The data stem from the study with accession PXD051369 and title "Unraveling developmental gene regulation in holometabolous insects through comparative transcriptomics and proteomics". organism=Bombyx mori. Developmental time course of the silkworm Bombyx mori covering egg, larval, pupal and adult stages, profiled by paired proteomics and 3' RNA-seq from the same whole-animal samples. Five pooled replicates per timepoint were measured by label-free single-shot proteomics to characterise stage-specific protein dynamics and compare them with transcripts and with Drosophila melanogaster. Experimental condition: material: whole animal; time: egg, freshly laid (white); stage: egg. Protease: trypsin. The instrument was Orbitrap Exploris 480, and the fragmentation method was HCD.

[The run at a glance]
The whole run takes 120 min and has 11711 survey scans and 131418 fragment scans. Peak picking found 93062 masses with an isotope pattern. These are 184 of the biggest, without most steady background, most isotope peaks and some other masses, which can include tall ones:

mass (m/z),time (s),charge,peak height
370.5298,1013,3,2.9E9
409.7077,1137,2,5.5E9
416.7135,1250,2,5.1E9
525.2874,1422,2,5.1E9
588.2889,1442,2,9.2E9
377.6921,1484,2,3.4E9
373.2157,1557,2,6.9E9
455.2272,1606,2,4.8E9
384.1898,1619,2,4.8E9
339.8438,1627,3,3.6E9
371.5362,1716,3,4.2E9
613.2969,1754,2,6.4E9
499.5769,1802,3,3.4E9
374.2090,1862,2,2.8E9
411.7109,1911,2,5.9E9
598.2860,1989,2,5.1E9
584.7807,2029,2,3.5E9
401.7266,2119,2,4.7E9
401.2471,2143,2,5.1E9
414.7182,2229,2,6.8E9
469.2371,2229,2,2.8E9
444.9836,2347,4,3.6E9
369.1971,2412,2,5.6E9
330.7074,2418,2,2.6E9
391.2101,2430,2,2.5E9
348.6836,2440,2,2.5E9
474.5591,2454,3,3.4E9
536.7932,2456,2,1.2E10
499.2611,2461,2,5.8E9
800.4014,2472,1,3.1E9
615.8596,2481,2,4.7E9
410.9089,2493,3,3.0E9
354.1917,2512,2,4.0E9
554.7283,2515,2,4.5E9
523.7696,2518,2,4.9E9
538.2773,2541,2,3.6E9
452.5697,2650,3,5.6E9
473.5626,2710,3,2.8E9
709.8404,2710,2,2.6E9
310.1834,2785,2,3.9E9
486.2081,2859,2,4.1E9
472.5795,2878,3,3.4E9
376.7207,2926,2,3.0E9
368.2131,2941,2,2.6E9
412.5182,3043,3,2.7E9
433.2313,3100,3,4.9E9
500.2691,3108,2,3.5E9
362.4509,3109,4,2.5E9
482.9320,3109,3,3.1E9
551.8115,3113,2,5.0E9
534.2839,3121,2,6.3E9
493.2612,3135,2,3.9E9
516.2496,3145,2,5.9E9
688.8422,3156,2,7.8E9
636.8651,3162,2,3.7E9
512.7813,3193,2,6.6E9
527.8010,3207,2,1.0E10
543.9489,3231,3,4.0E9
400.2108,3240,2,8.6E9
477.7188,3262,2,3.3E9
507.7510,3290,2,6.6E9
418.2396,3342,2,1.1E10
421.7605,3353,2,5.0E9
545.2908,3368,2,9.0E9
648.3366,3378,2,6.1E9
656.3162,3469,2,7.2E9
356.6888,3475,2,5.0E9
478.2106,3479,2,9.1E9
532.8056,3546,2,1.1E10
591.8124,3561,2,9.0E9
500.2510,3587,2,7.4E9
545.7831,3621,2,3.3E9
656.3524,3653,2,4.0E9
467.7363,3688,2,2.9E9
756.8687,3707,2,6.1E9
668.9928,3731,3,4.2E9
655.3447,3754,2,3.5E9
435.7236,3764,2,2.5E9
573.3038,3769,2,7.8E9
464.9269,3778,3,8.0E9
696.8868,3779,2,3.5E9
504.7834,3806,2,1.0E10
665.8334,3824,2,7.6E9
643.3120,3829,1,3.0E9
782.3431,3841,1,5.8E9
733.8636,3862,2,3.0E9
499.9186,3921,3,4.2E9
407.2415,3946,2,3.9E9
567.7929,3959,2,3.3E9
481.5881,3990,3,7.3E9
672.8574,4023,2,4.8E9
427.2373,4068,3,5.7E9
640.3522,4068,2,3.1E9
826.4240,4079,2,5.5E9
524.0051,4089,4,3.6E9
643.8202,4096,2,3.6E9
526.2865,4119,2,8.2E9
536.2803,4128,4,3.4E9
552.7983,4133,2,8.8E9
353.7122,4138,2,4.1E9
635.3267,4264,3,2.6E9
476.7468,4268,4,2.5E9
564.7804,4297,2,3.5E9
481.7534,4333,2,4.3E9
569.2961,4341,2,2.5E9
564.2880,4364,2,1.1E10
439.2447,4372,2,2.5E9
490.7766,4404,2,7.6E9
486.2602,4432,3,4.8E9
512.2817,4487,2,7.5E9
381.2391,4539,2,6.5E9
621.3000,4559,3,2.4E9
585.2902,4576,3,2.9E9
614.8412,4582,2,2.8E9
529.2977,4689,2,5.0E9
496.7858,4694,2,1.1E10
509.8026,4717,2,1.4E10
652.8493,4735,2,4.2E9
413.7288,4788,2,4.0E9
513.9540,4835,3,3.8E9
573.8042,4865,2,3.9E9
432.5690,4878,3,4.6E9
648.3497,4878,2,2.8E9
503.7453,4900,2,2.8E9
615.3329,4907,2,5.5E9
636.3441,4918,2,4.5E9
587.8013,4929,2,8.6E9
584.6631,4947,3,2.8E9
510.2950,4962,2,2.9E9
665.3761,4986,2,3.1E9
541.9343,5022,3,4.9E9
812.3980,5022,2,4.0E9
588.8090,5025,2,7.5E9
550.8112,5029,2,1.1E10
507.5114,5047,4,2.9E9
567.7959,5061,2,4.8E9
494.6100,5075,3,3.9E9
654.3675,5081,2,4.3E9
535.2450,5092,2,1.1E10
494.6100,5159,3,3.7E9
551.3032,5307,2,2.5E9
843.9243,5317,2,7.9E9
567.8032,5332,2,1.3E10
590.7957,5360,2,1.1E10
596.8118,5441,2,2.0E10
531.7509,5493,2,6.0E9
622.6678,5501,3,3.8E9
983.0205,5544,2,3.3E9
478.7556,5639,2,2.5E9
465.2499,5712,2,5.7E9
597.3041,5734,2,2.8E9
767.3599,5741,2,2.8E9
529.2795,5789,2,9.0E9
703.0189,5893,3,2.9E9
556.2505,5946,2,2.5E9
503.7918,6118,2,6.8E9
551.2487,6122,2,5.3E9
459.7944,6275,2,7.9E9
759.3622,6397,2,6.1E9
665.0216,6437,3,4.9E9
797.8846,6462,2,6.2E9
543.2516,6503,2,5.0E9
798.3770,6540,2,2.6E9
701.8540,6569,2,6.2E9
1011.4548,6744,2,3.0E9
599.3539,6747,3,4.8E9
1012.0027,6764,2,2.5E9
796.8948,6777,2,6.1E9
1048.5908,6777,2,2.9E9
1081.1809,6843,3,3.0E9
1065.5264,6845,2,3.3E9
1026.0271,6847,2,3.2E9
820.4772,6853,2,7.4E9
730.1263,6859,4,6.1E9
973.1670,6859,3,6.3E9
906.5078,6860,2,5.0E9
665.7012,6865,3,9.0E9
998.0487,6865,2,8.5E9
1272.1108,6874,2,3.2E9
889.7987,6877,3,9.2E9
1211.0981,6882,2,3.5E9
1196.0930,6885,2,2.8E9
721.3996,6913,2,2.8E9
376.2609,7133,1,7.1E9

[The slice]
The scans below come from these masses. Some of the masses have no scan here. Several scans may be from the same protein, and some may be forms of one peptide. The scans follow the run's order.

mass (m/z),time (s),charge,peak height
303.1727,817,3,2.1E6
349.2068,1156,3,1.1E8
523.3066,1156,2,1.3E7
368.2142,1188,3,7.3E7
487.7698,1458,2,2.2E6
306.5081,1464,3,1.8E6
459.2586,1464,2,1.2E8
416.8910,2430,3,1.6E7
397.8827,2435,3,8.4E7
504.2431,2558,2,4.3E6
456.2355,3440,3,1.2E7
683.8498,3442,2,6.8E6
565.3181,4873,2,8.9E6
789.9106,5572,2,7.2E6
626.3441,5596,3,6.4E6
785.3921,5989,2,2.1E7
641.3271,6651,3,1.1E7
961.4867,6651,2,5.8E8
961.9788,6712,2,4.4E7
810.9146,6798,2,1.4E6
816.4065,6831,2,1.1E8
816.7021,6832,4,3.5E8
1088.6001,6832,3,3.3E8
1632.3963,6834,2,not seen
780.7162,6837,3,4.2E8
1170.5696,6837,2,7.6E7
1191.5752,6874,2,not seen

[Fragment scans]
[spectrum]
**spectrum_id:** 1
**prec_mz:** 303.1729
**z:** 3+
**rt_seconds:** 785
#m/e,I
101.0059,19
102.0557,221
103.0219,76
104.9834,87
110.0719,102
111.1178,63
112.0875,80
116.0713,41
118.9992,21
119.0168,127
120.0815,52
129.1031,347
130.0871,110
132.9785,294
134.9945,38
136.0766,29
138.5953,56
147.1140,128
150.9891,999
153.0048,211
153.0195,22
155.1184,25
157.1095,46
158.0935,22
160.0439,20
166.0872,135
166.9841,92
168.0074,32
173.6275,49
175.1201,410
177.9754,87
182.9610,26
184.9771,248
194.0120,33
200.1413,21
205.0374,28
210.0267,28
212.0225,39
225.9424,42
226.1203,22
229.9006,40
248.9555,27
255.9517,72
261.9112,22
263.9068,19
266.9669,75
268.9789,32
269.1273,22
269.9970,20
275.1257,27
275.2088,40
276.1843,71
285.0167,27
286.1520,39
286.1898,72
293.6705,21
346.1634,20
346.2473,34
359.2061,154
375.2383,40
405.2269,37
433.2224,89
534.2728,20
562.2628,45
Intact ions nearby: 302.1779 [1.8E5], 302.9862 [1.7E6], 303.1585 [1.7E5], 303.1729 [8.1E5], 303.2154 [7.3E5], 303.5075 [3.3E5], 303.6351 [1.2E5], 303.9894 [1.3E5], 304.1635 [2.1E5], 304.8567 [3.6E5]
Sequences that fit: {"RFEEAKK": "90%"}
From: Apolipophorins (A0A8R2AKU9)
Peak labels: 102.0557 is Imm-E, 112.0875 is Imm-R-NH3, 120.0815 is Imm-F, 129.1031 is y1-H2O, 130.0871 is y1-NH3, 147.1140 is y1, 173.6275 is y3^2, 275.2088 is y2, 276.1843 is a2, 346.2473 is y3, 405.2269 is a3, 433.2224 is b3, 534.2728 is a4, 562.2628 is b4

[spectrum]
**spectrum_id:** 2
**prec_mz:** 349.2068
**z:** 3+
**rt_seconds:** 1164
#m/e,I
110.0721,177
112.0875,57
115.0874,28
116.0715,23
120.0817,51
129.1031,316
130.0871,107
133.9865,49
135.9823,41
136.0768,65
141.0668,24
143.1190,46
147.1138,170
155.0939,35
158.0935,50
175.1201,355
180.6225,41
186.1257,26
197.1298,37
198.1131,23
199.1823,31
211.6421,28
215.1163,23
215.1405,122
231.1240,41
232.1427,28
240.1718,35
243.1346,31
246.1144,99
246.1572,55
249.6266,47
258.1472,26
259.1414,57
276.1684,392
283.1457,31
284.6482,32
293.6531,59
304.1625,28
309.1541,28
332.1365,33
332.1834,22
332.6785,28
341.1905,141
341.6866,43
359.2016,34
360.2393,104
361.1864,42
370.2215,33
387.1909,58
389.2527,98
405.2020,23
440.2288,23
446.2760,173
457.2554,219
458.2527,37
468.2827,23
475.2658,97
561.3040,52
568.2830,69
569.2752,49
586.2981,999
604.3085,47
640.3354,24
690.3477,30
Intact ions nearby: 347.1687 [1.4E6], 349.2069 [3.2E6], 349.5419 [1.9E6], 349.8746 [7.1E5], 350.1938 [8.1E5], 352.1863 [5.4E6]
Sequences that fit: {"KKVEDGLTR": "99%"}
From: Apolipophorins (A0A8R2AKU9)
Peak labels: 112.0875 is Imm-R-NH3, 129.1031 is b2^2, 158.0935 is y1-NH3, 175.1201 is y1, 186.1257 is y3-H2O^2, 240.1718 is b2-NH3, 259.1414 is y2-NH3, 276.1684 is y2, 387.1909 is int(DGLT), 389.2527 is y3, 446.2760 is y4, 468.2827 is b4-NH3, 561.3040 is y5, 640.3354 is b6-NH3, 690.3477 is y6

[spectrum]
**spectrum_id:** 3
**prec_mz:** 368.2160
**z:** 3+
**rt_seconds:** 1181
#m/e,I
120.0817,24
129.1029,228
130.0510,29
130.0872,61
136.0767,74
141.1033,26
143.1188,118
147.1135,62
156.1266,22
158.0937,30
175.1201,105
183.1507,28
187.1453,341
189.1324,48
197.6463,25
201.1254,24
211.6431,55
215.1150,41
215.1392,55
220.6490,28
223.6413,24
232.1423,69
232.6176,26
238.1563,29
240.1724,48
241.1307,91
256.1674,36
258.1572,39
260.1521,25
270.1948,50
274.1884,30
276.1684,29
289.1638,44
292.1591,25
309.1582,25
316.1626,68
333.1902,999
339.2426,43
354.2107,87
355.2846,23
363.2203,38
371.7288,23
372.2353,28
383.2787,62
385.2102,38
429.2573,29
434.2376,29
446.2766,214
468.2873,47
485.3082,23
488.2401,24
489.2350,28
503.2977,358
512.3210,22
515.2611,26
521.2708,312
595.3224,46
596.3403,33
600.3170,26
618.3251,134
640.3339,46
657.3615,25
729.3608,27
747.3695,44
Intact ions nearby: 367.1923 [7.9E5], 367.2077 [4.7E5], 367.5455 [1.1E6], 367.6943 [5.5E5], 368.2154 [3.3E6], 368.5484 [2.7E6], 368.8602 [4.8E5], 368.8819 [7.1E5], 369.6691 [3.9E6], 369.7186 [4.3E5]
Sequences that fit: unidentified

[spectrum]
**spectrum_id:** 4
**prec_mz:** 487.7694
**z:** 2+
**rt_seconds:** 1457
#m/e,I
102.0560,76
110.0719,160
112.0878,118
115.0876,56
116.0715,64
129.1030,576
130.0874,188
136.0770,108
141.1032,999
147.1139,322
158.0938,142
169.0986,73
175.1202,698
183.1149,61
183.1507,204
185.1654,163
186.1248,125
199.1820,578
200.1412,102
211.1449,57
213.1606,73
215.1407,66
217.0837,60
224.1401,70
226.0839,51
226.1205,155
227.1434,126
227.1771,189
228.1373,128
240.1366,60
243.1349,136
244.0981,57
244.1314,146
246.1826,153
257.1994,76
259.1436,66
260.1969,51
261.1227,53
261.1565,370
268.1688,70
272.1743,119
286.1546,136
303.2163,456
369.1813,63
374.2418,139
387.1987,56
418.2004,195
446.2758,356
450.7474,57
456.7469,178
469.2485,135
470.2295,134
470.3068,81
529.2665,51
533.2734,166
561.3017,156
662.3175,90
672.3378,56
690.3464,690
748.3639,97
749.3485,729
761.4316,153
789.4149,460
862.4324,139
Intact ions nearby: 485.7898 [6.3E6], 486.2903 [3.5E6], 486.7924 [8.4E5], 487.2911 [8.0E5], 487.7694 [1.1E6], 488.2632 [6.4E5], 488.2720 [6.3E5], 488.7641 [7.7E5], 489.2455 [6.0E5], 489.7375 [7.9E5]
Against scan 2, this peptide measures about 71.07 Da lighter. Shared peaks include that scan's y1, y4, y5 and y6.
Sequences that fit: {"K(cam)VEDGLTR": "70%", "(cam)-KVEDGLTR": "20%"}
From: Apolipophorins (A0A8R2AKU9)
Peak labels (top candidate): 102.0560 is Imm-E, 112.0878 is Imm-R-NH3, 158.0938 is y1-NH3, 175.1202 is y1, 257.1994 is a2, 259.1436 is y2-NH3, 268.1688 is b2-NH3, 446.2758 is y4, 529.2665 is b4, 561.3017 is y5, 672.3378 is y6-H2O, 690.3464 is y6, 789.4149 is y7

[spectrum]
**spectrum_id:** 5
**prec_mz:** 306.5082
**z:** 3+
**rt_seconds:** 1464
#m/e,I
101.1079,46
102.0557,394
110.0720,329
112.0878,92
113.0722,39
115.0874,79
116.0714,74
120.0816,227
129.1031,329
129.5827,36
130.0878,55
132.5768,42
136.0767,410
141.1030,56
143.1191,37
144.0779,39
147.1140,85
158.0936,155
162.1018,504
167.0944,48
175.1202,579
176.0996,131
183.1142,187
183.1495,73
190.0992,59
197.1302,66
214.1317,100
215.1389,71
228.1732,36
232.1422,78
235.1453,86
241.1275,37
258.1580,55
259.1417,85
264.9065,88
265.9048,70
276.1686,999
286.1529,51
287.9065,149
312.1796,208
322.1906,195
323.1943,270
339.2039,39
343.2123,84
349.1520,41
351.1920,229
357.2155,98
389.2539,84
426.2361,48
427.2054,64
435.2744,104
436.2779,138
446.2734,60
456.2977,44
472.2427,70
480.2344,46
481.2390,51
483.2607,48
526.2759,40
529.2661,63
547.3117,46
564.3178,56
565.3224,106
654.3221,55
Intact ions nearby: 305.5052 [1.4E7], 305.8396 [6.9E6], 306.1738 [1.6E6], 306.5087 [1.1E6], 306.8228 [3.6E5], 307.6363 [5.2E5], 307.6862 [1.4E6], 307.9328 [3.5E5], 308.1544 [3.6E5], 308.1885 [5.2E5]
Against scan 2, this peptide measures about 128.10 Da lighter. Recurring here: scan 2's y1, y2, y3 and y4.
Sequences that fit: {"KVEDGLTR": "99%"}
From: Apolipophorins (A0A8R2AKU9)
Peak labels: 101.1079 is a1, 102.0557 is Imm-E, 112.0878 is Imm-R-NH3, 129.5827 is y2-H2O^2, 158.0936 is y1-NH3, 175.1202 is y1, 228.1732 is b2, 258.1580 is y2-H2O, 259.1417 is y2-NH3, 276.1686 is y2, 339.2039 is b3-H2O, 357.2155 is b3, 389.2539 is y3, 446.2734 is y4, 472.2427 is b4, 529.2661 is b5
Apparently also in the isolation window: RGHEIFR (3+, m/z 305.50): 214.1317 is b2, 322.1906 is y2, 351.1920 is b3, 435.2744 is y3, 480.2344 is b4, 564.3178 is y4

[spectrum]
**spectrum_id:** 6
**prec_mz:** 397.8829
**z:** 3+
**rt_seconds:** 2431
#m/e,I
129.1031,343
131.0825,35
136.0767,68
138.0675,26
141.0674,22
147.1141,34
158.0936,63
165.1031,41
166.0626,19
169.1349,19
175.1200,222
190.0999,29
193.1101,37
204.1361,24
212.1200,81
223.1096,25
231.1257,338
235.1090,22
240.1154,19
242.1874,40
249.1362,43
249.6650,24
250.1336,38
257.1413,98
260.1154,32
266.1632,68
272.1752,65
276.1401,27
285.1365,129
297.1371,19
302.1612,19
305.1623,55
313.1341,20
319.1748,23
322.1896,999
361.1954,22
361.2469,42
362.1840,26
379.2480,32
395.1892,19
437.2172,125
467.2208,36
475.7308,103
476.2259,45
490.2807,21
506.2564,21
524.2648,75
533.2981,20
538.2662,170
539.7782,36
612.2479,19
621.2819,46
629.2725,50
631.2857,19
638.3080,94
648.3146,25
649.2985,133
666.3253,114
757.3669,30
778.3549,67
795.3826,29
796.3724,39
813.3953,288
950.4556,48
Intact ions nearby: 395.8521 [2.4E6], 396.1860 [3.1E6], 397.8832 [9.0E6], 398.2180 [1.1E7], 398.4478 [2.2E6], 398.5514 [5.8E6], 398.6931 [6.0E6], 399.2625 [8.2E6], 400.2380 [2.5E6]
Sequences that fit: {"LKHFQTDFR": "99%"}
From: Apolipophorins (A0A8R2AKU9)
Peak labels: 158.0936 is y1-NH3, 175.1200 is y1, 242.1874 is b2, 257.1413 is int(HF-CO), 266.1632 is int(KH), 285.1365 is int(HF), 305.1623 is y2-NH3, 319.1748 is b5-NH3^2, 322.1896 is y2, 379.2480 is b3, 437.2172 is y3, 467.2208 is y7-NH3^2, 475.7308 is y7^2, 538.2662 is y4, 539.7782 is y8^2, 648.3146 is y5-H2O, 649.2985 is y5-NH3, 666.3253 is y5, 795.3826 is y6-H2O, 796.3724 is y6-NH3, 813.3953 is y6, 950.4556 is y7

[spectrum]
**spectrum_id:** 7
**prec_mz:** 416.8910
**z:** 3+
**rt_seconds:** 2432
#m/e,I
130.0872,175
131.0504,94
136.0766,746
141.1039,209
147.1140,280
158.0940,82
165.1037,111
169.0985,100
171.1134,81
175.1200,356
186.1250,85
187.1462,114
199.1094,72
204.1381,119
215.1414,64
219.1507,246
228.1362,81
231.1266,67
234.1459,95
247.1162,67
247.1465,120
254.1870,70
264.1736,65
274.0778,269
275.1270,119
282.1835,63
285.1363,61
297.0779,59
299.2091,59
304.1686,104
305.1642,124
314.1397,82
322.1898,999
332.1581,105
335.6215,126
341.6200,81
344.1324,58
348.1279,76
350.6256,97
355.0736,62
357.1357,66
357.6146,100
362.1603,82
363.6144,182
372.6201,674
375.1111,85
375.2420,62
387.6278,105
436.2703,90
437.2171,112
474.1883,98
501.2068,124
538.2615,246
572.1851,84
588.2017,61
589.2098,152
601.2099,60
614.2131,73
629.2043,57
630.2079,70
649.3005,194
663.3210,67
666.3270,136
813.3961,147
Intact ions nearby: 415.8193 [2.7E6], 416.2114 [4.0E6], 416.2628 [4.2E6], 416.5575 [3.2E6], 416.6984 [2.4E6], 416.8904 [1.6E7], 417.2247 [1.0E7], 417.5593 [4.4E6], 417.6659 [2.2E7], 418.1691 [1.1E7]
Sequences that fit: {"LK(cam)HFQTDFR": "45%", "(cam)-LKHFQTDFR": "35%", "LKH(cam)FQTDFR": "5%"}
From: Apolipophorins (A0A8R2AKU9)
Peak labels (top candidate): 141.1039 is b2-H2O^2, 158.0940 is y1-NH3, 175.1200 is y1, 282.1835 is b2-NH3, 299.2091 is b2, 305.1642 is y2-NH3, 322.1898 is y2, 436.2703 is b3, 437.2171 is y3, 538.2615 is y4, 649.3005 is y5-NH3, 666.3270 is y5, 813.3961 is y6

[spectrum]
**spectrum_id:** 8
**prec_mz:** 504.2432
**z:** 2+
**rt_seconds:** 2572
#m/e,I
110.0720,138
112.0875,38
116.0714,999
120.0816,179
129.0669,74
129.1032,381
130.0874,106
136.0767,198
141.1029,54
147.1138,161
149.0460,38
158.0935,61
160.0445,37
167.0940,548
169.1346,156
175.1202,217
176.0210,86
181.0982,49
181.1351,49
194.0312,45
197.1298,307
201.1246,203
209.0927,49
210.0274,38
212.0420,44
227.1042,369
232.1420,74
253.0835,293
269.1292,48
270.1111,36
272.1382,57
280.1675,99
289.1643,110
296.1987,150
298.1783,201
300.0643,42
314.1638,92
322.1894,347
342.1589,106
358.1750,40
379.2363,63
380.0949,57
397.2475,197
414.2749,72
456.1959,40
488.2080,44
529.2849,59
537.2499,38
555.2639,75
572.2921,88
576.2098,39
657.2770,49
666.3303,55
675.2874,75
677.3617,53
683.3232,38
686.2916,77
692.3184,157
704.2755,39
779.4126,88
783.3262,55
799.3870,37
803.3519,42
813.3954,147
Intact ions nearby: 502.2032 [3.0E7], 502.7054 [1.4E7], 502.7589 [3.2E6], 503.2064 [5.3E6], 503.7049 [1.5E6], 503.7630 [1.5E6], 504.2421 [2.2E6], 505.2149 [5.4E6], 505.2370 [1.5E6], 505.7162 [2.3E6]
Compared with scan 6, the neutral mass is about 184.16 Da lighter. The peaks in common include scan 6's y1, y2, y5 and y6.
Sequences that fit: {"H(cam)FQTDFR": "75%", "(cam)-HFQTDFR": "15%"}
From: Apolipophorins (A0A8R2AKU9)
Peak labels (top candidate): 110.0720 is Imm-H, 112.0875 is Imm-R-NH3, 120.0816 is Imm-F, 158.0935 is y1-NH3, 167.0940 is a1, 175.1202 is y1, 314.1638 is a2, 322.1894 is y2, 342.1589 is b2, 666.3303 is y5, 686.2916 is b5, 813.3954 is y6

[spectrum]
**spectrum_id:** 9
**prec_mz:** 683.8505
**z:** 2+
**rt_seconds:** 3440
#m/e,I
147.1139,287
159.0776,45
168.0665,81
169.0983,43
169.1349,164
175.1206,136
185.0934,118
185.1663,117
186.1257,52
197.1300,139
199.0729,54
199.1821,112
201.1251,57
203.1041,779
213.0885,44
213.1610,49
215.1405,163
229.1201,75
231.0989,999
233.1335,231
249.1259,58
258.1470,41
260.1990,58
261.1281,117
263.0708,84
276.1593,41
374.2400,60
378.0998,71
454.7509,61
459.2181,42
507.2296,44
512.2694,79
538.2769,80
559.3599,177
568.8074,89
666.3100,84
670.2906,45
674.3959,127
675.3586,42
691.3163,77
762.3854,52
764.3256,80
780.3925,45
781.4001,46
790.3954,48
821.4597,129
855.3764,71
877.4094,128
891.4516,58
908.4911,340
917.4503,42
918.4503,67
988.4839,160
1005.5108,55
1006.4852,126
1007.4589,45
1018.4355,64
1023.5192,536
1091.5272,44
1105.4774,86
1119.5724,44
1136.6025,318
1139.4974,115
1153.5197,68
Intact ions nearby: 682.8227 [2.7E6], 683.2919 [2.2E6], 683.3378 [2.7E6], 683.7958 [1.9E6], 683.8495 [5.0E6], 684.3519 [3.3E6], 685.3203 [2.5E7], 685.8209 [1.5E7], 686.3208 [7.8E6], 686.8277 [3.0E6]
Sequences that fit: {"TEIDSFDK(cam)NLK": "75%"}
From: Apolipophorins (A0A8R2AKU9), if the peptide is right
Peak labels: 147.1139 is y1, 201.1251 is int(ID-CO), 203.1041 is a2, 213.0885 is b2-H2O, 229.1201 is int(ID), 231.0989 is b2, 260.1990 is y2, 374.2400 is y3, 454.7509 is y7^2, 459.2181 is b4, 512.2694 is y8^2, 559.3599 is y4, 568.8074 is y9^2, 674.3959 is y5, 821.4597 is y6, 908.4911 is y7, 1005.5108 is y8-H2O, 1006.4852 is y8-NH3, 1023.5192 is y8, 1119.5724 is y9-NH3, 1136.6025 is y9

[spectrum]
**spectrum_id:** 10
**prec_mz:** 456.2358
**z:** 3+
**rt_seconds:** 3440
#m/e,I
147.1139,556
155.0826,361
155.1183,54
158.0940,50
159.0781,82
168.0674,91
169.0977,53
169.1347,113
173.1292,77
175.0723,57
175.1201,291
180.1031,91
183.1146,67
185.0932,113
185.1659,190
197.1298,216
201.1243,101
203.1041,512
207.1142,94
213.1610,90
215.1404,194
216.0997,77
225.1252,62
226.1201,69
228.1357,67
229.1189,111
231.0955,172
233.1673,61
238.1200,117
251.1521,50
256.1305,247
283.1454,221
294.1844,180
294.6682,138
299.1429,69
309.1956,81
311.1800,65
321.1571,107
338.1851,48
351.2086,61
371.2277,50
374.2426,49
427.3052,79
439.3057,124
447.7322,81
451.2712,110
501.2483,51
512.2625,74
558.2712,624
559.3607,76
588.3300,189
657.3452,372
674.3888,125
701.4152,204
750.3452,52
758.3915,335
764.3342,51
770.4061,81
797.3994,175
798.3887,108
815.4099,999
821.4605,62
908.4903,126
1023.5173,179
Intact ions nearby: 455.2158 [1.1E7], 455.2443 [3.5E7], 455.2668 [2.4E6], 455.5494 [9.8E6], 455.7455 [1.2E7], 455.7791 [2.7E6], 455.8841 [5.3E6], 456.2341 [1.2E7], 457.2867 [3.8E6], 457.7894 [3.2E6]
Sequences that fit: {"TEIDSFDK(cam)NLK": "75%"}
From: Apolipophorins (A0A8R2AKU9), if the peptide is right
Peak labels: 147.1139 is y1, 203.1041 is a2, 374.2426 is y3, 512.2625 is y8^2, 559.3607 is y4, 674.3888 is y5, 821.4605 is y6, 908.4903 is y7, 1023.5173 is y8

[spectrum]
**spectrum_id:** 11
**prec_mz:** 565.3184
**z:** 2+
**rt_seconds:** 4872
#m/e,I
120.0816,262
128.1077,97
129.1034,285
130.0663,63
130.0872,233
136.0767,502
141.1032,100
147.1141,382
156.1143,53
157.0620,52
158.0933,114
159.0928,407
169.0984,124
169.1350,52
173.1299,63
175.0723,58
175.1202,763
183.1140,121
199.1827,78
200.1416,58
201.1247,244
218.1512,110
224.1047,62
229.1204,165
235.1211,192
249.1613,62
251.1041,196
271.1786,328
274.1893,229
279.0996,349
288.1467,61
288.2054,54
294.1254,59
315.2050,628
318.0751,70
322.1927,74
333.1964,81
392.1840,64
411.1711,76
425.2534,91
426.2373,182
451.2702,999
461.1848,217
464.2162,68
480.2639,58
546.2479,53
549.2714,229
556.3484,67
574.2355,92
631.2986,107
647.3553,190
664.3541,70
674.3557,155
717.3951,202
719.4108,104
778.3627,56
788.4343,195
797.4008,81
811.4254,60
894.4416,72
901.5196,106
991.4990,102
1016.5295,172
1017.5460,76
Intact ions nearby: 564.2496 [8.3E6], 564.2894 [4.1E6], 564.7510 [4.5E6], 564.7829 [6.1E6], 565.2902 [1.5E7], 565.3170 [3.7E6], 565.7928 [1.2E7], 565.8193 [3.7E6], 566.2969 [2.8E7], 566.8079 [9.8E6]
Sequences that fit: {"LDLATNIDVR": "99%"}
From: Apolipophorins (A0A8R2AKU9)
Peak labels: 158.0933 is y1-NH3, 175.1202 is y1, 201.1247 is a2, 229.1204 is b2, 274.1893 is y2, 717.3951 is y6, 788.4343 is y7, 901.5196 is y8

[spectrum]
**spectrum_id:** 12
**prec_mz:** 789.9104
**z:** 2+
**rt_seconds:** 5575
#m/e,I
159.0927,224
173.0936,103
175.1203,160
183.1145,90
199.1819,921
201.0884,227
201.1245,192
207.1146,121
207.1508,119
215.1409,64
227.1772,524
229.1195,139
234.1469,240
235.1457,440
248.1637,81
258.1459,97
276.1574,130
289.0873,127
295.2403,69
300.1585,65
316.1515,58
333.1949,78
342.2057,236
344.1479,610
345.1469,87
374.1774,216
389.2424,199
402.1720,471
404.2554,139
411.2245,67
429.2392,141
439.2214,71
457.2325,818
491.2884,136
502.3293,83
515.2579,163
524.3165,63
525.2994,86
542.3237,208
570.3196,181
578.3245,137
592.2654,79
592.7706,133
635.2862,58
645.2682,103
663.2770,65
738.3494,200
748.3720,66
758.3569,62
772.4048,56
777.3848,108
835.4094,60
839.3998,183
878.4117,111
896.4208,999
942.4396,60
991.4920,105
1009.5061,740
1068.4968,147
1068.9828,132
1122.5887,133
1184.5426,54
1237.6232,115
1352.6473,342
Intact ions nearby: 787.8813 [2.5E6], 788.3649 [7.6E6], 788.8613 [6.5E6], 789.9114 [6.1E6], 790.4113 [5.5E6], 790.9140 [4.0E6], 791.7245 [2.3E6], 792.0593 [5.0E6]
Sequences that fit: {"ILDDILGTC(cam)SSGISK": "99%"}
From: Apolipophorins (A0A8R2AKU9)
Peak labels: 183.1145 is int(IS-H2O), 199.1819 is a2, 201.1245 is int(IS), 227.1772 is b2, 229.1195 is int(LD), 234.1469 is y2, 258.1459 is int(SGI), 342.2057 is b3, 344.1479 is int(LDD), 404.2554 is y4, 429.2392 is a4, 439.2214 is b4-H2O, 457.2325 is b4, 491.2884 is y5, 542.3237 is a5, 570.3196 is b5, 578.3245 is y6, 738.3494 is y7, 839.3998 is y8, 878.4117 is y9-H2O, 896.4208 is y9, 991.4920 is y10-H2O, 1009.5061 is y10, 1122.5887 is y11, 1237.6232 is y12, 1352.6473 is y13

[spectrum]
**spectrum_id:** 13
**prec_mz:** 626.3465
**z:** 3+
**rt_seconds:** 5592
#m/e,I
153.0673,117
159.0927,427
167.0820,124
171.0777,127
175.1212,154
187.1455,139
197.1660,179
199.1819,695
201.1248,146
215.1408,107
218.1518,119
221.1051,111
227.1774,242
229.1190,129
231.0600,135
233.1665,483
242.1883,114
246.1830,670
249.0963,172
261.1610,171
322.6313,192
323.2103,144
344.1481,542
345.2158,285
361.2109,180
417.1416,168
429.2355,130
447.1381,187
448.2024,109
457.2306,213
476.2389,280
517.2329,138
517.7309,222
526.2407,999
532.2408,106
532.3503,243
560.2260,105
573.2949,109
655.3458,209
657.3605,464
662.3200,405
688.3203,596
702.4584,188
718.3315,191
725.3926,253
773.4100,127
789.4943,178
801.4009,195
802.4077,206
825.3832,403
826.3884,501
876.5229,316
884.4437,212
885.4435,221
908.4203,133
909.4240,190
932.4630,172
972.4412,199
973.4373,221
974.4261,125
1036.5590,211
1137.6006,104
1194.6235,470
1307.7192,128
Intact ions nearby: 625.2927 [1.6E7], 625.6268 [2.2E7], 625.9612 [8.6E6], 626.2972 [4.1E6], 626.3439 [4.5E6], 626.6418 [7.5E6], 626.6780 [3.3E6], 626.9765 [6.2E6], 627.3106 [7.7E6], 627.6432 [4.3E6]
Relative to scan 12, the neutral mass is about 298.21 Da heavier. Recurring here: that scan's b2 and b4. Moved by the same mass: scan 12's y2 to 532.3503 (y4 here), y4 to 702.4584 (y6 here), y5 to 789.4943 (y7 here), y6 to 876.5229 (y8 here), y7 to 1036.5590 (y9 here).
Sequences that fit: {"ILDDILGTC(cam)SSGISK(cam)LK": "70%", "ILDDILGTC(cam)SSGISKLK(cam)": "5%"}
From: Apolipophorins (A0A8R2AKU9), if the peptide is right
Peak labels (top candidate): 199.1819 is a2, 227.1774 is b2, 242.1883 is y2-H2O, 429.2355 is a4, 457.2306 is b4, 532.3503 is y4, 702.4584 is y6, 789.4943 is y7, 876.5229 is y8, 1036.5590 is y9, 1137.6006 is y10, 1194.6235 is y11, 1307.7192 is y12

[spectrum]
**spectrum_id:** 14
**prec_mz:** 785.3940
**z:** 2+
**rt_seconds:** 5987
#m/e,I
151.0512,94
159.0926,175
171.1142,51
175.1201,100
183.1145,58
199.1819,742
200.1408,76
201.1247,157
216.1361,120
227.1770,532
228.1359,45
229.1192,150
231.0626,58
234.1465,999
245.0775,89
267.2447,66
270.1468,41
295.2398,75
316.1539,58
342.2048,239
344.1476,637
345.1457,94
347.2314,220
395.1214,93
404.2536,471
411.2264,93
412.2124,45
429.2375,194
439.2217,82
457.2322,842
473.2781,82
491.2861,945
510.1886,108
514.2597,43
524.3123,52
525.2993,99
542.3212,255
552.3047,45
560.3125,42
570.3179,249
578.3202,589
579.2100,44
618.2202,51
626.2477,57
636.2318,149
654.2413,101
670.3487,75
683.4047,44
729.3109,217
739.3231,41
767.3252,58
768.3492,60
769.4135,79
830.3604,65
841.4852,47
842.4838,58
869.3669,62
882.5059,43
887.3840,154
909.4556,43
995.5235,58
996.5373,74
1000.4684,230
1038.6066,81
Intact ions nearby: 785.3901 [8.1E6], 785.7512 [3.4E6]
Relative to scan 12, this peptide measures about 9.03 Da lighter. The peaks in common include that scan's b2, b3, b4, b5, y2, y4, y5 and y6. Moved by the same mass: that scan's y7 to 729.3109, y8 to 830.3604, y9 to 887.3840, y10 to 1000.4684.
Sequences that fit: {"ILDDILGTC(triox)SSGISK": "90%"}
From: Apolipophorins (A0A8R2AKU9)
Peak labels: 171.1142 is int(LG), 183.1145 is int(IS-H2O), 199.1819 is a2, 201.1247 is int(IS), 216.1361 is y2-H2O, 227.1770 is b2, 229.1192 is int(LD), 231.0626 is int(DD), 234.1465 is y2, 342.2048 is b3, 344.1476 is int(LDD), 347.2314 is y3, 404.2536 is y4, 429.2375 is a4, 439.2217 is b4-H2O, 457.2322 is b4, 473.2781 is y5-H2O, 491.2861 is y5, 542.3212 is a5, 552.3047 is b5-H2O, 560.3125 is y6-H2O, 570.3179 is b5, 578.3202 is y6, 683.4047 is b6, 729.3109 is y7, 830.3604 is y8, 869.3669 is y9-H2O, 887.3840 is y9, 1000.4684 is y10

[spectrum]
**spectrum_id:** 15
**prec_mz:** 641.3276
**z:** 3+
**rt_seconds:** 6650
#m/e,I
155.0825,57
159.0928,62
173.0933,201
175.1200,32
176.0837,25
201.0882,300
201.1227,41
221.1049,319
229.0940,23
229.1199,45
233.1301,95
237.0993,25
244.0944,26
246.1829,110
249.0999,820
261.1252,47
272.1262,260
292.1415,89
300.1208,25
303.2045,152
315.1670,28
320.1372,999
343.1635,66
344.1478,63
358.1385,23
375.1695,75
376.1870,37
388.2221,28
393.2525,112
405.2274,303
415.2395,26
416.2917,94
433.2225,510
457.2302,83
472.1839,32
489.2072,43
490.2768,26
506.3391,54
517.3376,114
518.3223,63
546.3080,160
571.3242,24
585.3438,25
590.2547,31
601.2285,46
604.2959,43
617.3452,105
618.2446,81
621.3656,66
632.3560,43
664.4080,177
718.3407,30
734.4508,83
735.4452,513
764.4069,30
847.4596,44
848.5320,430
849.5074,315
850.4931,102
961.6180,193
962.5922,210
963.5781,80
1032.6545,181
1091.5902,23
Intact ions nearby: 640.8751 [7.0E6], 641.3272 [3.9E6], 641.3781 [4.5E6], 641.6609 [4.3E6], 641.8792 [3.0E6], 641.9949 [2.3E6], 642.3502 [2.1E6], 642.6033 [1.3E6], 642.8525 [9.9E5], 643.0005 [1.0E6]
Sequences that fit: {"AEAAPYNNELDLDIFVK": "99%"}
From: Apolipophorins (A0A8R2AKU9)
Peak labels: 173.0933 is a2, 201.0882 is b2, 246.1829 is y2, 272.1262 is b3, 315.1670 is a4, 343.1635 is b4, 393.2525 is y3, 506.3391 is y4, 546.3080 is y9^2, 621.3656 is y5, 734.4508 is y6

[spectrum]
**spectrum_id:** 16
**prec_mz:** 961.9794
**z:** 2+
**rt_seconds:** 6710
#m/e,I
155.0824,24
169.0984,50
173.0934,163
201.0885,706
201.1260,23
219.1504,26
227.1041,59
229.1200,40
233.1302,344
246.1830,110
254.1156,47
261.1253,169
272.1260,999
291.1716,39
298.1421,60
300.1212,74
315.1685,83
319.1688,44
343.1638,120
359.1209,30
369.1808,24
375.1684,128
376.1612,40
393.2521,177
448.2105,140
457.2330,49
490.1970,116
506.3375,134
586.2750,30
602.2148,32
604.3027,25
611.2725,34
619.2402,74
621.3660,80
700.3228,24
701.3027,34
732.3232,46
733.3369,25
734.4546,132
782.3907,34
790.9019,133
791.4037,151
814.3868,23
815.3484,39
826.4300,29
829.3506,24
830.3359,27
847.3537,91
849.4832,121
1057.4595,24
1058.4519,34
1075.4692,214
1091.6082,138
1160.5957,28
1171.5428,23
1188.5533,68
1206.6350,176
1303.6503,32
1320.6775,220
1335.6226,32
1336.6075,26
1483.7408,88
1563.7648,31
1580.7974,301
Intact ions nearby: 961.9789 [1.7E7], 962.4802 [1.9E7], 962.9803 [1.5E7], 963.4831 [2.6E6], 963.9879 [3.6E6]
Against scan 15, the neutral mass is about 0.98 Da heavier. The peaks in common include scan 15's b2, b3, b4, y2, y3, y4, y5 and y6.
Sequences that fit: {"AEAAPYNN(deam)ELDLDIFVK": "98%"}
From: Apolipophorins (A0A8R2AKU9)
Peak labels: 169.0984 is int(AP), 173.0934 is a2, 201.0885 is b2, 201.1260 is int(LD-CO), 229.1200 is int(LD), 233.1302 is int(PY-CO), 246.1830 is y2, 254.1156 is b3-H2O, 261.1253 is int(PY), 272.1260 is b3, 315.1685 is a4, 343.1638 is b4, 359.1209 is int(NN(deam)E), 369.1808 is int(EAAP), 375.1684 is int(PYN), 393.2521 is y3, 457.2330 is int(LDLD), 490.1970 is int(PYNN(deam)), 506.3375 is y4, 619.2402 is int(PYNN(deam)E), 621.3660 is y5, 732.3232 is int(PYNN(deam)EL), 734.4546 is y6, 782.3907 is y13-NH3^2, 790.9019 is y13^2, 791.4037 is y13^2 isotope, 849.4832 is y7, 1057.4595 is b10-NH3, 1091.6082 is y9, 1206.6350 is y10, 1303.6503 is y11-NH3, 1320.6775 is y11, 1483.7408 is y12, 1563.7648 is y13-NH3, 1580.7974 is y13

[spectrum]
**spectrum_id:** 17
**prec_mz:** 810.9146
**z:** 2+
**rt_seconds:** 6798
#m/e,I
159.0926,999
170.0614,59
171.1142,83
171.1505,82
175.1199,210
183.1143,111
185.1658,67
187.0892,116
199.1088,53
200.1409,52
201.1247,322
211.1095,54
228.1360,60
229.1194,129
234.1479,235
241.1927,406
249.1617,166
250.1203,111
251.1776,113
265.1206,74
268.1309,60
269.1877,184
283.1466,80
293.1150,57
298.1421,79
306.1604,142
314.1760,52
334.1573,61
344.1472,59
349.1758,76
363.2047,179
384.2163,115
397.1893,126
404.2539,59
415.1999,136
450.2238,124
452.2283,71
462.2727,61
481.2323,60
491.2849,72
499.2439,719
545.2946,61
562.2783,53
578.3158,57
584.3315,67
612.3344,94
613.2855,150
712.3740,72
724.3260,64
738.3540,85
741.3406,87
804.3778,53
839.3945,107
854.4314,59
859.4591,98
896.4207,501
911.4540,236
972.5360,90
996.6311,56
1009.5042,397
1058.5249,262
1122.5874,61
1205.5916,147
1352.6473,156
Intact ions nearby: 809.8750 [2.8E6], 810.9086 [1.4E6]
Relative to scan 12, the neutral mass is about 42.01 Da heavier. Shared peaks include scan 12's y5, y6, y7, y8, y9, y10, y11 and y13. Moved by the same mass: scan 12's b2 to 269.1877, b3 to 384.2163, b4 to 499.2439, b5 to 612.3344.
Sequences that fit: {"(ac)-ILDDILGTC(cam)SSGISK": "75%"}
From: Apolipophorins (A0A8R2AKU9), if the peptide is right
Peak labels: 234.1479 is y2, 241.1927 is a2, 251.1776 is b2-H2O, 269.1877 is b2, 344.1472 is int(LDD), 384.2163 is b3, 404.2539 is y4, 481.2323 is b4-H2O, 491.2849 is y5, 499.2439 is b4, 578.3158 is y6, 584.3315 is a5, 612.3344 is b5, 738.3540 is y7, 839.3945 is y8, 896.4207 is y9, 1009.5042 is y10, 1122.5874 is y11, 1352.6473 is y13

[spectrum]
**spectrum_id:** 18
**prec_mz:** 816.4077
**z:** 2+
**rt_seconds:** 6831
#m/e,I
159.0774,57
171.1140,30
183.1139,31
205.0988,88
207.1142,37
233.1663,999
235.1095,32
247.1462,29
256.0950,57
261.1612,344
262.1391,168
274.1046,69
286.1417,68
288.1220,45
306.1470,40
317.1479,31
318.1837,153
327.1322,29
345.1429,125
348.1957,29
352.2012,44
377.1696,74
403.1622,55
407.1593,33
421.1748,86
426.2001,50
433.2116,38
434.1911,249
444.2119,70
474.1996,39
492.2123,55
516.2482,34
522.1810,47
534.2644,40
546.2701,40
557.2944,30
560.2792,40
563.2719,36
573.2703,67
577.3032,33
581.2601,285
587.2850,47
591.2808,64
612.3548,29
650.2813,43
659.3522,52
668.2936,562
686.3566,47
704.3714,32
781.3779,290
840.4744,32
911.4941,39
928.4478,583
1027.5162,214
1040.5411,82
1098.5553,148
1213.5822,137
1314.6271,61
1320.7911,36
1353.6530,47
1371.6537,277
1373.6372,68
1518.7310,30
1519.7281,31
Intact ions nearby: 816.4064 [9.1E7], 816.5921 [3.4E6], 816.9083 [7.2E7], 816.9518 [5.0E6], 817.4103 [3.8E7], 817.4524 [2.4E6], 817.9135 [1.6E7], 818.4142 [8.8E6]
Sequences that fit: {"LFGTDAVFLSFGDDK": "99%"}
From: Apolipophorins (A0A8R2AKU9)
Peak labels: 159.0774 is int(GT), 171.1140 is int(AV), 205.0988 is int(FG), 207.1142 is int(SF-CO), 233.1663 is a2, 235.1095 is int(SF), 247.1462 is int(VF), 256.0950 is int(GTD-H2O), 261.1612 is b2, 262.1391 is y2, 274.1046 is int(GTD), 286.1417 is int(DAV), 288.1220 is int(TDA), 306.1470 is int(FGT), 318.1837 is b3, 345.1429 is int(GTDA), 348.1957 is int(FLS), 377.1696 is y3, 407.1593 is int(SFGD), 421.1748 is int(FGTD), 433.2116 is int(DAVF), 434.1911 is y4, 516.2482 is b5-H2O, 534.2644 is b5, 581.2601 is y5, 587.2850 is b6-H2O, 650.2813 is y6-H2O, 668.2936 is y6, 686.3566 is b7-H2O, 704.3714 is b7, 781.3779 is y7, 928.4478 is y8, 1027.5162 is y9, 1098.5553 is y10, 1213.5822 is y11, 1314.6271 is y12, 1353.6530 is y13-H2O, 1371.6537 is y13, 1518.7310 is y14, 1519.7281 is y14 isotope

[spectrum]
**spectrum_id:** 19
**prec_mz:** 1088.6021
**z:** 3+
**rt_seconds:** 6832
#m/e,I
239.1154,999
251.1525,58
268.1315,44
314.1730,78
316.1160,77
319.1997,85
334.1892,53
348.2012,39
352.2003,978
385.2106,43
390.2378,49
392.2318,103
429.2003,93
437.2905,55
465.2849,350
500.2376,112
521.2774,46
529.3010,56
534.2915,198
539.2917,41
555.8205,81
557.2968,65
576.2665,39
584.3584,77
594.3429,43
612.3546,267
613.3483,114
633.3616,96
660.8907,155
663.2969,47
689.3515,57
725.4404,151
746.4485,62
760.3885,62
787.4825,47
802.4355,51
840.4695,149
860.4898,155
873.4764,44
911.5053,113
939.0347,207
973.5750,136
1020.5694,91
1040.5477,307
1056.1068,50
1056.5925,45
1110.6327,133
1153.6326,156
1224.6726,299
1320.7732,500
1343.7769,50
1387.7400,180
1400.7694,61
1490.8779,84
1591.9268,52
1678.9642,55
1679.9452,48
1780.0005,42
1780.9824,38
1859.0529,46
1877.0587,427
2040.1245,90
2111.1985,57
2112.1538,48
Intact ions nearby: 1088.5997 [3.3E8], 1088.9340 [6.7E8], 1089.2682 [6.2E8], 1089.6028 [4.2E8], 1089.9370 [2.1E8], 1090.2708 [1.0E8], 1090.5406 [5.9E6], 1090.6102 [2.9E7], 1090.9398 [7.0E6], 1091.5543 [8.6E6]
Sequences that fit: {"THLLFLDAELAYPTSTGLPLHLNLVGSATAK": "99%"}
From: Apolipophorins (A0A8R2AKU9)
Peak labels: 239.1154 is b2, 251.1525 is int(HL), 314.1730 is int(AEL), 316.1160 is int(DAE), 319.1997 is y3, 334.1892 is b3-H2O, 352.2003 is b3, 385.2106 is int(AELA), 390.2378 is y4, 429.2003 is int(LDAE), 437.2905 is a4, 465.2849 is b4, 534.2915 is y6, 555.8205 is y11^2, 557.2968 is int(PTSTGL), 584.3584 is a5, 594.3429 is b5-H2O, 612.3546 is b5, 633.3616 is y7, 660.8907 is y13^2, 725.4404 is b6, 746.4485 is y8, 840.4695 is b7, 860.4898 is y9, 911.5053 is b8, 939.0347 is y19^2, 973.5750 is y10, 1020.5694 is y20^2, 1040.5477 is b9, 1110.6327 is y11, 1153.6326 is b10, 1224.6726 is b11, 1320.7732 is y13, 1387.7400 is b12, 1490.8779 is y15, 1591.9268 is y16, 1678.9642 is y17, 1780.0005 is y18, 1859.0529 is y19-H2O, 1877.0587 is y19, 2040.1245 is y20

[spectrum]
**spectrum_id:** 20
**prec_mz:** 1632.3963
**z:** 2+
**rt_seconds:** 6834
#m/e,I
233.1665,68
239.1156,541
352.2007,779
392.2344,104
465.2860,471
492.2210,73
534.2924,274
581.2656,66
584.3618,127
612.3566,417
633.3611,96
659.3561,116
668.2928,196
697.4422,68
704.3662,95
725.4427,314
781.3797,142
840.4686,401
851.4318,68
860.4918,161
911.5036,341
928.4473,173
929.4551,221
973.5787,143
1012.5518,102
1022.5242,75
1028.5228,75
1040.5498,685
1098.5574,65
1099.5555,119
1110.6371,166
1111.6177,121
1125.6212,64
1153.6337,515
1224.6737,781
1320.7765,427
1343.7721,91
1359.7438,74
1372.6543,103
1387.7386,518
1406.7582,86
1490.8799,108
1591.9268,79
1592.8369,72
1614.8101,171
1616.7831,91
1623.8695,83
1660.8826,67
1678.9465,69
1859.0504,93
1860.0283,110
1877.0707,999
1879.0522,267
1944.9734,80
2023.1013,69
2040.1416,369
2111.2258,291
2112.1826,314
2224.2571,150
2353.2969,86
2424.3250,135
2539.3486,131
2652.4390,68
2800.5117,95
The same neutral mass as scan 19, at another charge and at about the same time. Recurring here: that scan's y9, y10, y11, y13, y15, y16, y19 and y20.
Sequences that fit: {"THLLFLDAELAYPTSTGLPLHLNLVGSATAK": "99%"}
From: Apolipophorins (A0A8R2AKU9)
Peak labels: 239.1156 is b2, 352.2007 is b3, 465.2860 is b4, 534.2924 is y6, 584.3618 is a5, 612.3566 is b5, 633.3611 is y7, 697.4422 is a6, 725.4427 is b6, 840.4686 is b7, 860.4918 is y9, 911.5036 is b8, 973.5787 is y10, 1012.5518 is a9, 1040.5498 is b9, 1110.6371 is y11, 1153.6337 is b10, 1224.6737 is b11, 1320.7765 is y13, 1359.7438 is a12, 1387.7386 is b12, 1490.8799 is y15, 1591.9268 is y16, 1859.0504 is y19-H2O, 1860.0283 is y19-NH3, 1877.0707 is y19, 2023.1013 is y20-NH3, 2040.1416 is y20, 2224.2571 is y22, 2353.2969 is y23, 2424.3250 is y24, 2539.3486 is y25, 2652.4390 is y26

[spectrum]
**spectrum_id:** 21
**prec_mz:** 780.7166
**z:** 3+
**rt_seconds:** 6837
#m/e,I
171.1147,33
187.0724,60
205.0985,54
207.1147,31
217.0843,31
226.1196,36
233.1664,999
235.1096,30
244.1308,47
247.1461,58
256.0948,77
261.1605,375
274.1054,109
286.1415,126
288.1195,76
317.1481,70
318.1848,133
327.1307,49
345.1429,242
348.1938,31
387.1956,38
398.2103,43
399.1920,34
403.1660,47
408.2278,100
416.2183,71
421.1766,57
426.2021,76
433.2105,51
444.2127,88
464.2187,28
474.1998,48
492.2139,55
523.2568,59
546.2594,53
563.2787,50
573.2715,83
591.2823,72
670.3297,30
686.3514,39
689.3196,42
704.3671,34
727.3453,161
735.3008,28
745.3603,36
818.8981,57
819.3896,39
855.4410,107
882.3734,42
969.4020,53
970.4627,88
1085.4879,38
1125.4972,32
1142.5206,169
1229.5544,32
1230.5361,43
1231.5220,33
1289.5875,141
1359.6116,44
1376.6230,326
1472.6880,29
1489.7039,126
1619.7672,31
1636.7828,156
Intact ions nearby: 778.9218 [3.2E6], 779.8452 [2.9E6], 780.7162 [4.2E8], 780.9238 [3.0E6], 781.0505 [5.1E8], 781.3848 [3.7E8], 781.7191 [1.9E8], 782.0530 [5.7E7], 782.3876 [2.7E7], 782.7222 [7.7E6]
Relative to scan 18, this peptide measures about 708.33 Da heavier. The peaks in common include scan 18's b2, b3 and b7. Moved by the same mass: scan 18's y2 to 970.4627 (y8 here), y3 to 1085.4879 (y9 here), y4 to 1142.5206 (y10 here), y5 to 1289.5875 (y11 here), y6 to 1376.6230 (y12 here).
Sequences that fit: {"LFGTDAVFLSFGDDKGFDFNK": "99%"}
From: Apolipophorins (A0A8R2AKU9)
Peak labels: 171.1147 is int(AV), 187.0724 is int(DA), 205.0985 is int(FG), 207.1147 is int(SF-CO), 217.0843 is int(TD), 233.1664 is a2, 235.1096 is int(SF), 244.1308 is y2-NH3, 247.1461 is int(VF), 256.0948 is int(GTD-H2O), 261.1605 is b2, 274.1054 is int(GTD), 286.1415 is int(DAV), 288.1195 is int(TDA), 318.1848 is b3, 345.1429 is int(GTDA), 348.1938 is int(FLS), 408.2278 is y3, 421.1766 is int(FGTD), 433.2105 is int(DAVF), 523.2568 is y4, 670.3297 is y5, 686.3514 is b7-H2O, 704.3671 is b7, 727.3453 is y6, 745.3603 is y13^2, 818.8981 is y14^2, 855.4410 is y7, 970.4627 is y8, 1085.4879 is y9, 1125.4972 is y10-NH3, 1142.5206 is y10, 1289.5875 is y11, 1359.6116 is y12-NH3, 1376.6230 is y12, 1472.6880 is y13-NH3, 1489.7039 is y13, 1619.7672 is y14-NH3, 1636.7828 is y14

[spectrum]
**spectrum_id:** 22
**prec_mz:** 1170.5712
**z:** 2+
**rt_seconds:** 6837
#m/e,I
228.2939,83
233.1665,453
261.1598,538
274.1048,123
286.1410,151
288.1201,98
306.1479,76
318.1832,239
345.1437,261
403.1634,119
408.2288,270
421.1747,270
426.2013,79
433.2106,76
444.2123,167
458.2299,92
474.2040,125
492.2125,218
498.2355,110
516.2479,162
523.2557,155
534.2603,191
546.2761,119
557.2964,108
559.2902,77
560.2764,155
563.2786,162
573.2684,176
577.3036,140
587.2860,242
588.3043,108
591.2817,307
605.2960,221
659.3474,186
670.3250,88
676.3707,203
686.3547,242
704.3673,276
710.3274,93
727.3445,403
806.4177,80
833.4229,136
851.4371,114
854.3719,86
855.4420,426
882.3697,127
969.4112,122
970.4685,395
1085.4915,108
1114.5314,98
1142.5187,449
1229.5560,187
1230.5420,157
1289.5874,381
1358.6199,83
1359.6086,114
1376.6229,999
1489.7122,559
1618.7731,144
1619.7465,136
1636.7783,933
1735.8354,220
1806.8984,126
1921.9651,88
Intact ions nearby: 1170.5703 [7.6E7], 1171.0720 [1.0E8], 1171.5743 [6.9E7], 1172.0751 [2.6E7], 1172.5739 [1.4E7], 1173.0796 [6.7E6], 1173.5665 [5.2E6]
Same neutral mass as scan 21, at another charge and at about the same time. Recurring here: scan 21's y7, y8, y9, y10, y11, y12, y13 and y14.
Sequences that fit: {"LFGTDAVFLSFGDDKGFDFNK": "99%"}
From: Apolipophorins (A0A8R2AKU9)
Peak labels: 233.1665 is a2, 261.1598 is b2, 274.1048 is int(GTD), 286.1410 is int(DAV), 288.1201 is int(TDA), 306.1479 is int(FGT), 318.1832 is b3, 345.1437 is int(GTDA), 408.2288 is y3, 421.1747 is int(FGTD), 433.2106 is int(DAVF), 516.2479 is b5-H2O, 523.2557 is y4, 534.2603 is b5, 577.3036 is a6, 587.2860 is b6-H2O, 605.2960 is b6, 670.3250 is y5, 676.3707 is a7, 686.3547 is b7-H2O, 704.3673 is b7, 710.3274 is y6-NH3, 727.3445 is y6, 833.4229 is b8-H2O, 851.4371 is b8, 855.4420 is y7, 970.4685 is y8, 1085.4915 is y9, 1142.5187 is y10, 1289.5874 is y11, 1358.6199 is y12-H2O, 1359.6086 is y12-NH3, 1376.6229 is y12, 1489.7122 is y13, 1618.7731 is y14-H2O, 1619.7465 is y14-NH3, 1636.7783 is y14, 1735.8354 is y15, 1806.8984 is y16

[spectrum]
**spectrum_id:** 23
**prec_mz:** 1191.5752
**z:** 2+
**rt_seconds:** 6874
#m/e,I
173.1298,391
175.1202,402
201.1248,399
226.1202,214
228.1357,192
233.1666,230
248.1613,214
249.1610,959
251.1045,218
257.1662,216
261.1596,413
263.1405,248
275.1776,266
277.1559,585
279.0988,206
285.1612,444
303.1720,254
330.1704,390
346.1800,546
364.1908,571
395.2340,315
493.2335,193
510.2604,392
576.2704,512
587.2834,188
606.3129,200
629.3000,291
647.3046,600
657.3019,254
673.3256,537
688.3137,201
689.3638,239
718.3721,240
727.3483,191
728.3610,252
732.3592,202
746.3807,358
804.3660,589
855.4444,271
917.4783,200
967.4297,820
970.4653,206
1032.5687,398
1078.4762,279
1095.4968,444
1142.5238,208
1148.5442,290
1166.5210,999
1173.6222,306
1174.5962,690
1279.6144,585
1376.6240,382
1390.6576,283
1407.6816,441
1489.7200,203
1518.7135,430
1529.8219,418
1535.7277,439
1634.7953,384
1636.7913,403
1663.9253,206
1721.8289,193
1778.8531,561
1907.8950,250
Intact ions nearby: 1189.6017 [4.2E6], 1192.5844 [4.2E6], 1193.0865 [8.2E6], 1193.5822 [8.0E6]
Against scan 21, the neutral mass is about 42.01 Da heavier. Shared peaks include that scan's y6, y7, y8, y10, y12, y13 and y14. Shifted by that mass: scan 21's b2 to 303.1720, b7 to 746.3807.
Sequences that fit: {"(ac)-LFGTDAVFLSFGDDKGFDFNK": "80%"}
From: Apolipophorins (A0A8R2AKU9), if the peptide is right
Peak labels: 261.1596 is y2, 275.1776 is a2, 285.1612 is b2-H2O, 303.1720 is b2, 576.2704 is b5, 629.3000 is b6-H2O, 647.3046 is b6, 727.3483 is y6, 728.3610 is b7-H2O, 746.3807 is b7, 855.4444 is y7, 970.4653 is y8, 1142.5238 is y10, 1376.6240 is y12, 1489.7200 is y13, 1636.7913 is y14

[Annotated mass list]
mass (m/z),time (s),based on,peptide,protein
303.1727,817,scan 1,RFEEAKK,Apolipophorins (A0A8R2AKU9)
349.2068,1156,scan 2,KKVEDGLTR,Apolipophorins (A0A8R2AKU9)
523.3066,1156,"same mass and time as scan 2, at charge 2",KKVEDGLTR,Apolipophorins (A0A8R2AKU9)
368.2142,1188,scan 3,no label,-
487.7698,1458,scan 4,K(cam)VEDGLTR (site uncertain),Apolipophorins (A0A8R2AKU9)
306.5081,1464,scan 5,KVEDGLTR,Apolipophorins (A0A8R2AKU9)
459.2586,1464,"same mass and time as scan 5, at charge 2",KVEDGLTR,Apolipophorins (A0A8R2AKU9)
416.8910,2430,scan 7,LK(cam)HFQTDFR (site uncertain),Apolipophorins (A0A8R2AKU9)
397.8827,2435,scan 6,LKHFQTDFR,Apolipophorins (A0A8R2AKU9)
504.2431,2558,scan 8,H(cam)FQTDFR (site uncertain),Apolipophorins (A0A8R2AKU9)
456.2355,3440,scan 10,TEIDSFDK(cam)NLK (uncertain),"Apolipophorins (A0A8R2AKU9), if the peptide is right"
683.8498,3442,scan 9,TEIDSFDK(cam)NLK (uncertain),"Apolipophorins (A0A8R2AKU9), if the peptide is right"
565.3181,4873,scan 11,LDLATNIDVR,Apolipophorins (A0A8R2AKU9)
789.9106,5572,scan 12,ILDDILGTC(cam)SSGISK,Apolipophorins (A0A8R2AKU9)
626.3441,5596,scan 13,ILDDILGTC(cam)SSGISK(cam)LK (uncertain),"Apolipophorins (A0A8R2AKU9), if the peptide is right"
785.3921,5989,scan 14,ILDDILGTC(triox)SSGISK,Apolipophorins (A0A8R2AKU9)
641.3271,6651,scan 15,AEAAPYNNELDLDIFVK,Apolipophorins (A0A8R2AKU9)
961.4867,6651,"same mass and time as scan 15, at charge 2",AEAAPYNNELDLDIFVK,Apolipophorins (A0A8R2AKU9)
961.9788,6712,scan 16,AEAAPYNN(deam)ELDLDIFVK,Apolipophorins (A0A8R2AKU9)
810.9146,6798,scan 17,(ac)-ILDDILGTC(cam)SSGISK (uncertain),"Apolipophorins (A0A8R2AKU9), if the peptide is right"
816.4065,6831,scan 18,LFGTDAVFLSFGDDK,Apolipophorins (A0A8R2AKU9)
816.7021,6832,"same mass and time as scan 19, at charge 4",THLLFLDAELAYPTSTGLPLHLNLVGSATAK,Apolipophorins (A0A8R2AKU9)
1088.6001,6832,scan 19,THLLFLDAELAYPTSTGLPLHLNLVGSATAK,Apolipophorins (A0A8R2AKU9)
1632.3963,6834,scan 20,THLLFLDAELAYPTSTGLPLHLNLVGSATAK,Apolipophorins (A0A8R2AKU9)
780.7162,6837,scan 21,LFGTDAVFLSFGDDKGFDFNK,Apolipophorins (A0A8R2AKU9)
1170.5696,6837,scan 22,LFGTDAVFLSFGDDKGFDFNK,Apolipophorins (A0A8R2AKU9)
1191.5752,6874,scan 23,(ac)-LFGTDAVFLSFGDDKGFDFNK (uncertain),"Apolipophorins (A0A8R2AKU9), if the peptide is right"

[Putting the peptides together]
- Scans 1, 2, 4, 5, 6, 7, 8, 11, 12, 14, 15, 16, 18, 19, 20, 21 and 22: 11 peptides of Apolipophorins (A0A8R2AKU9). These scans cover residues 693-707 and 725-827 of its 3314 residues. Scans 9, 10, 13, 17 and 23 may belong here too.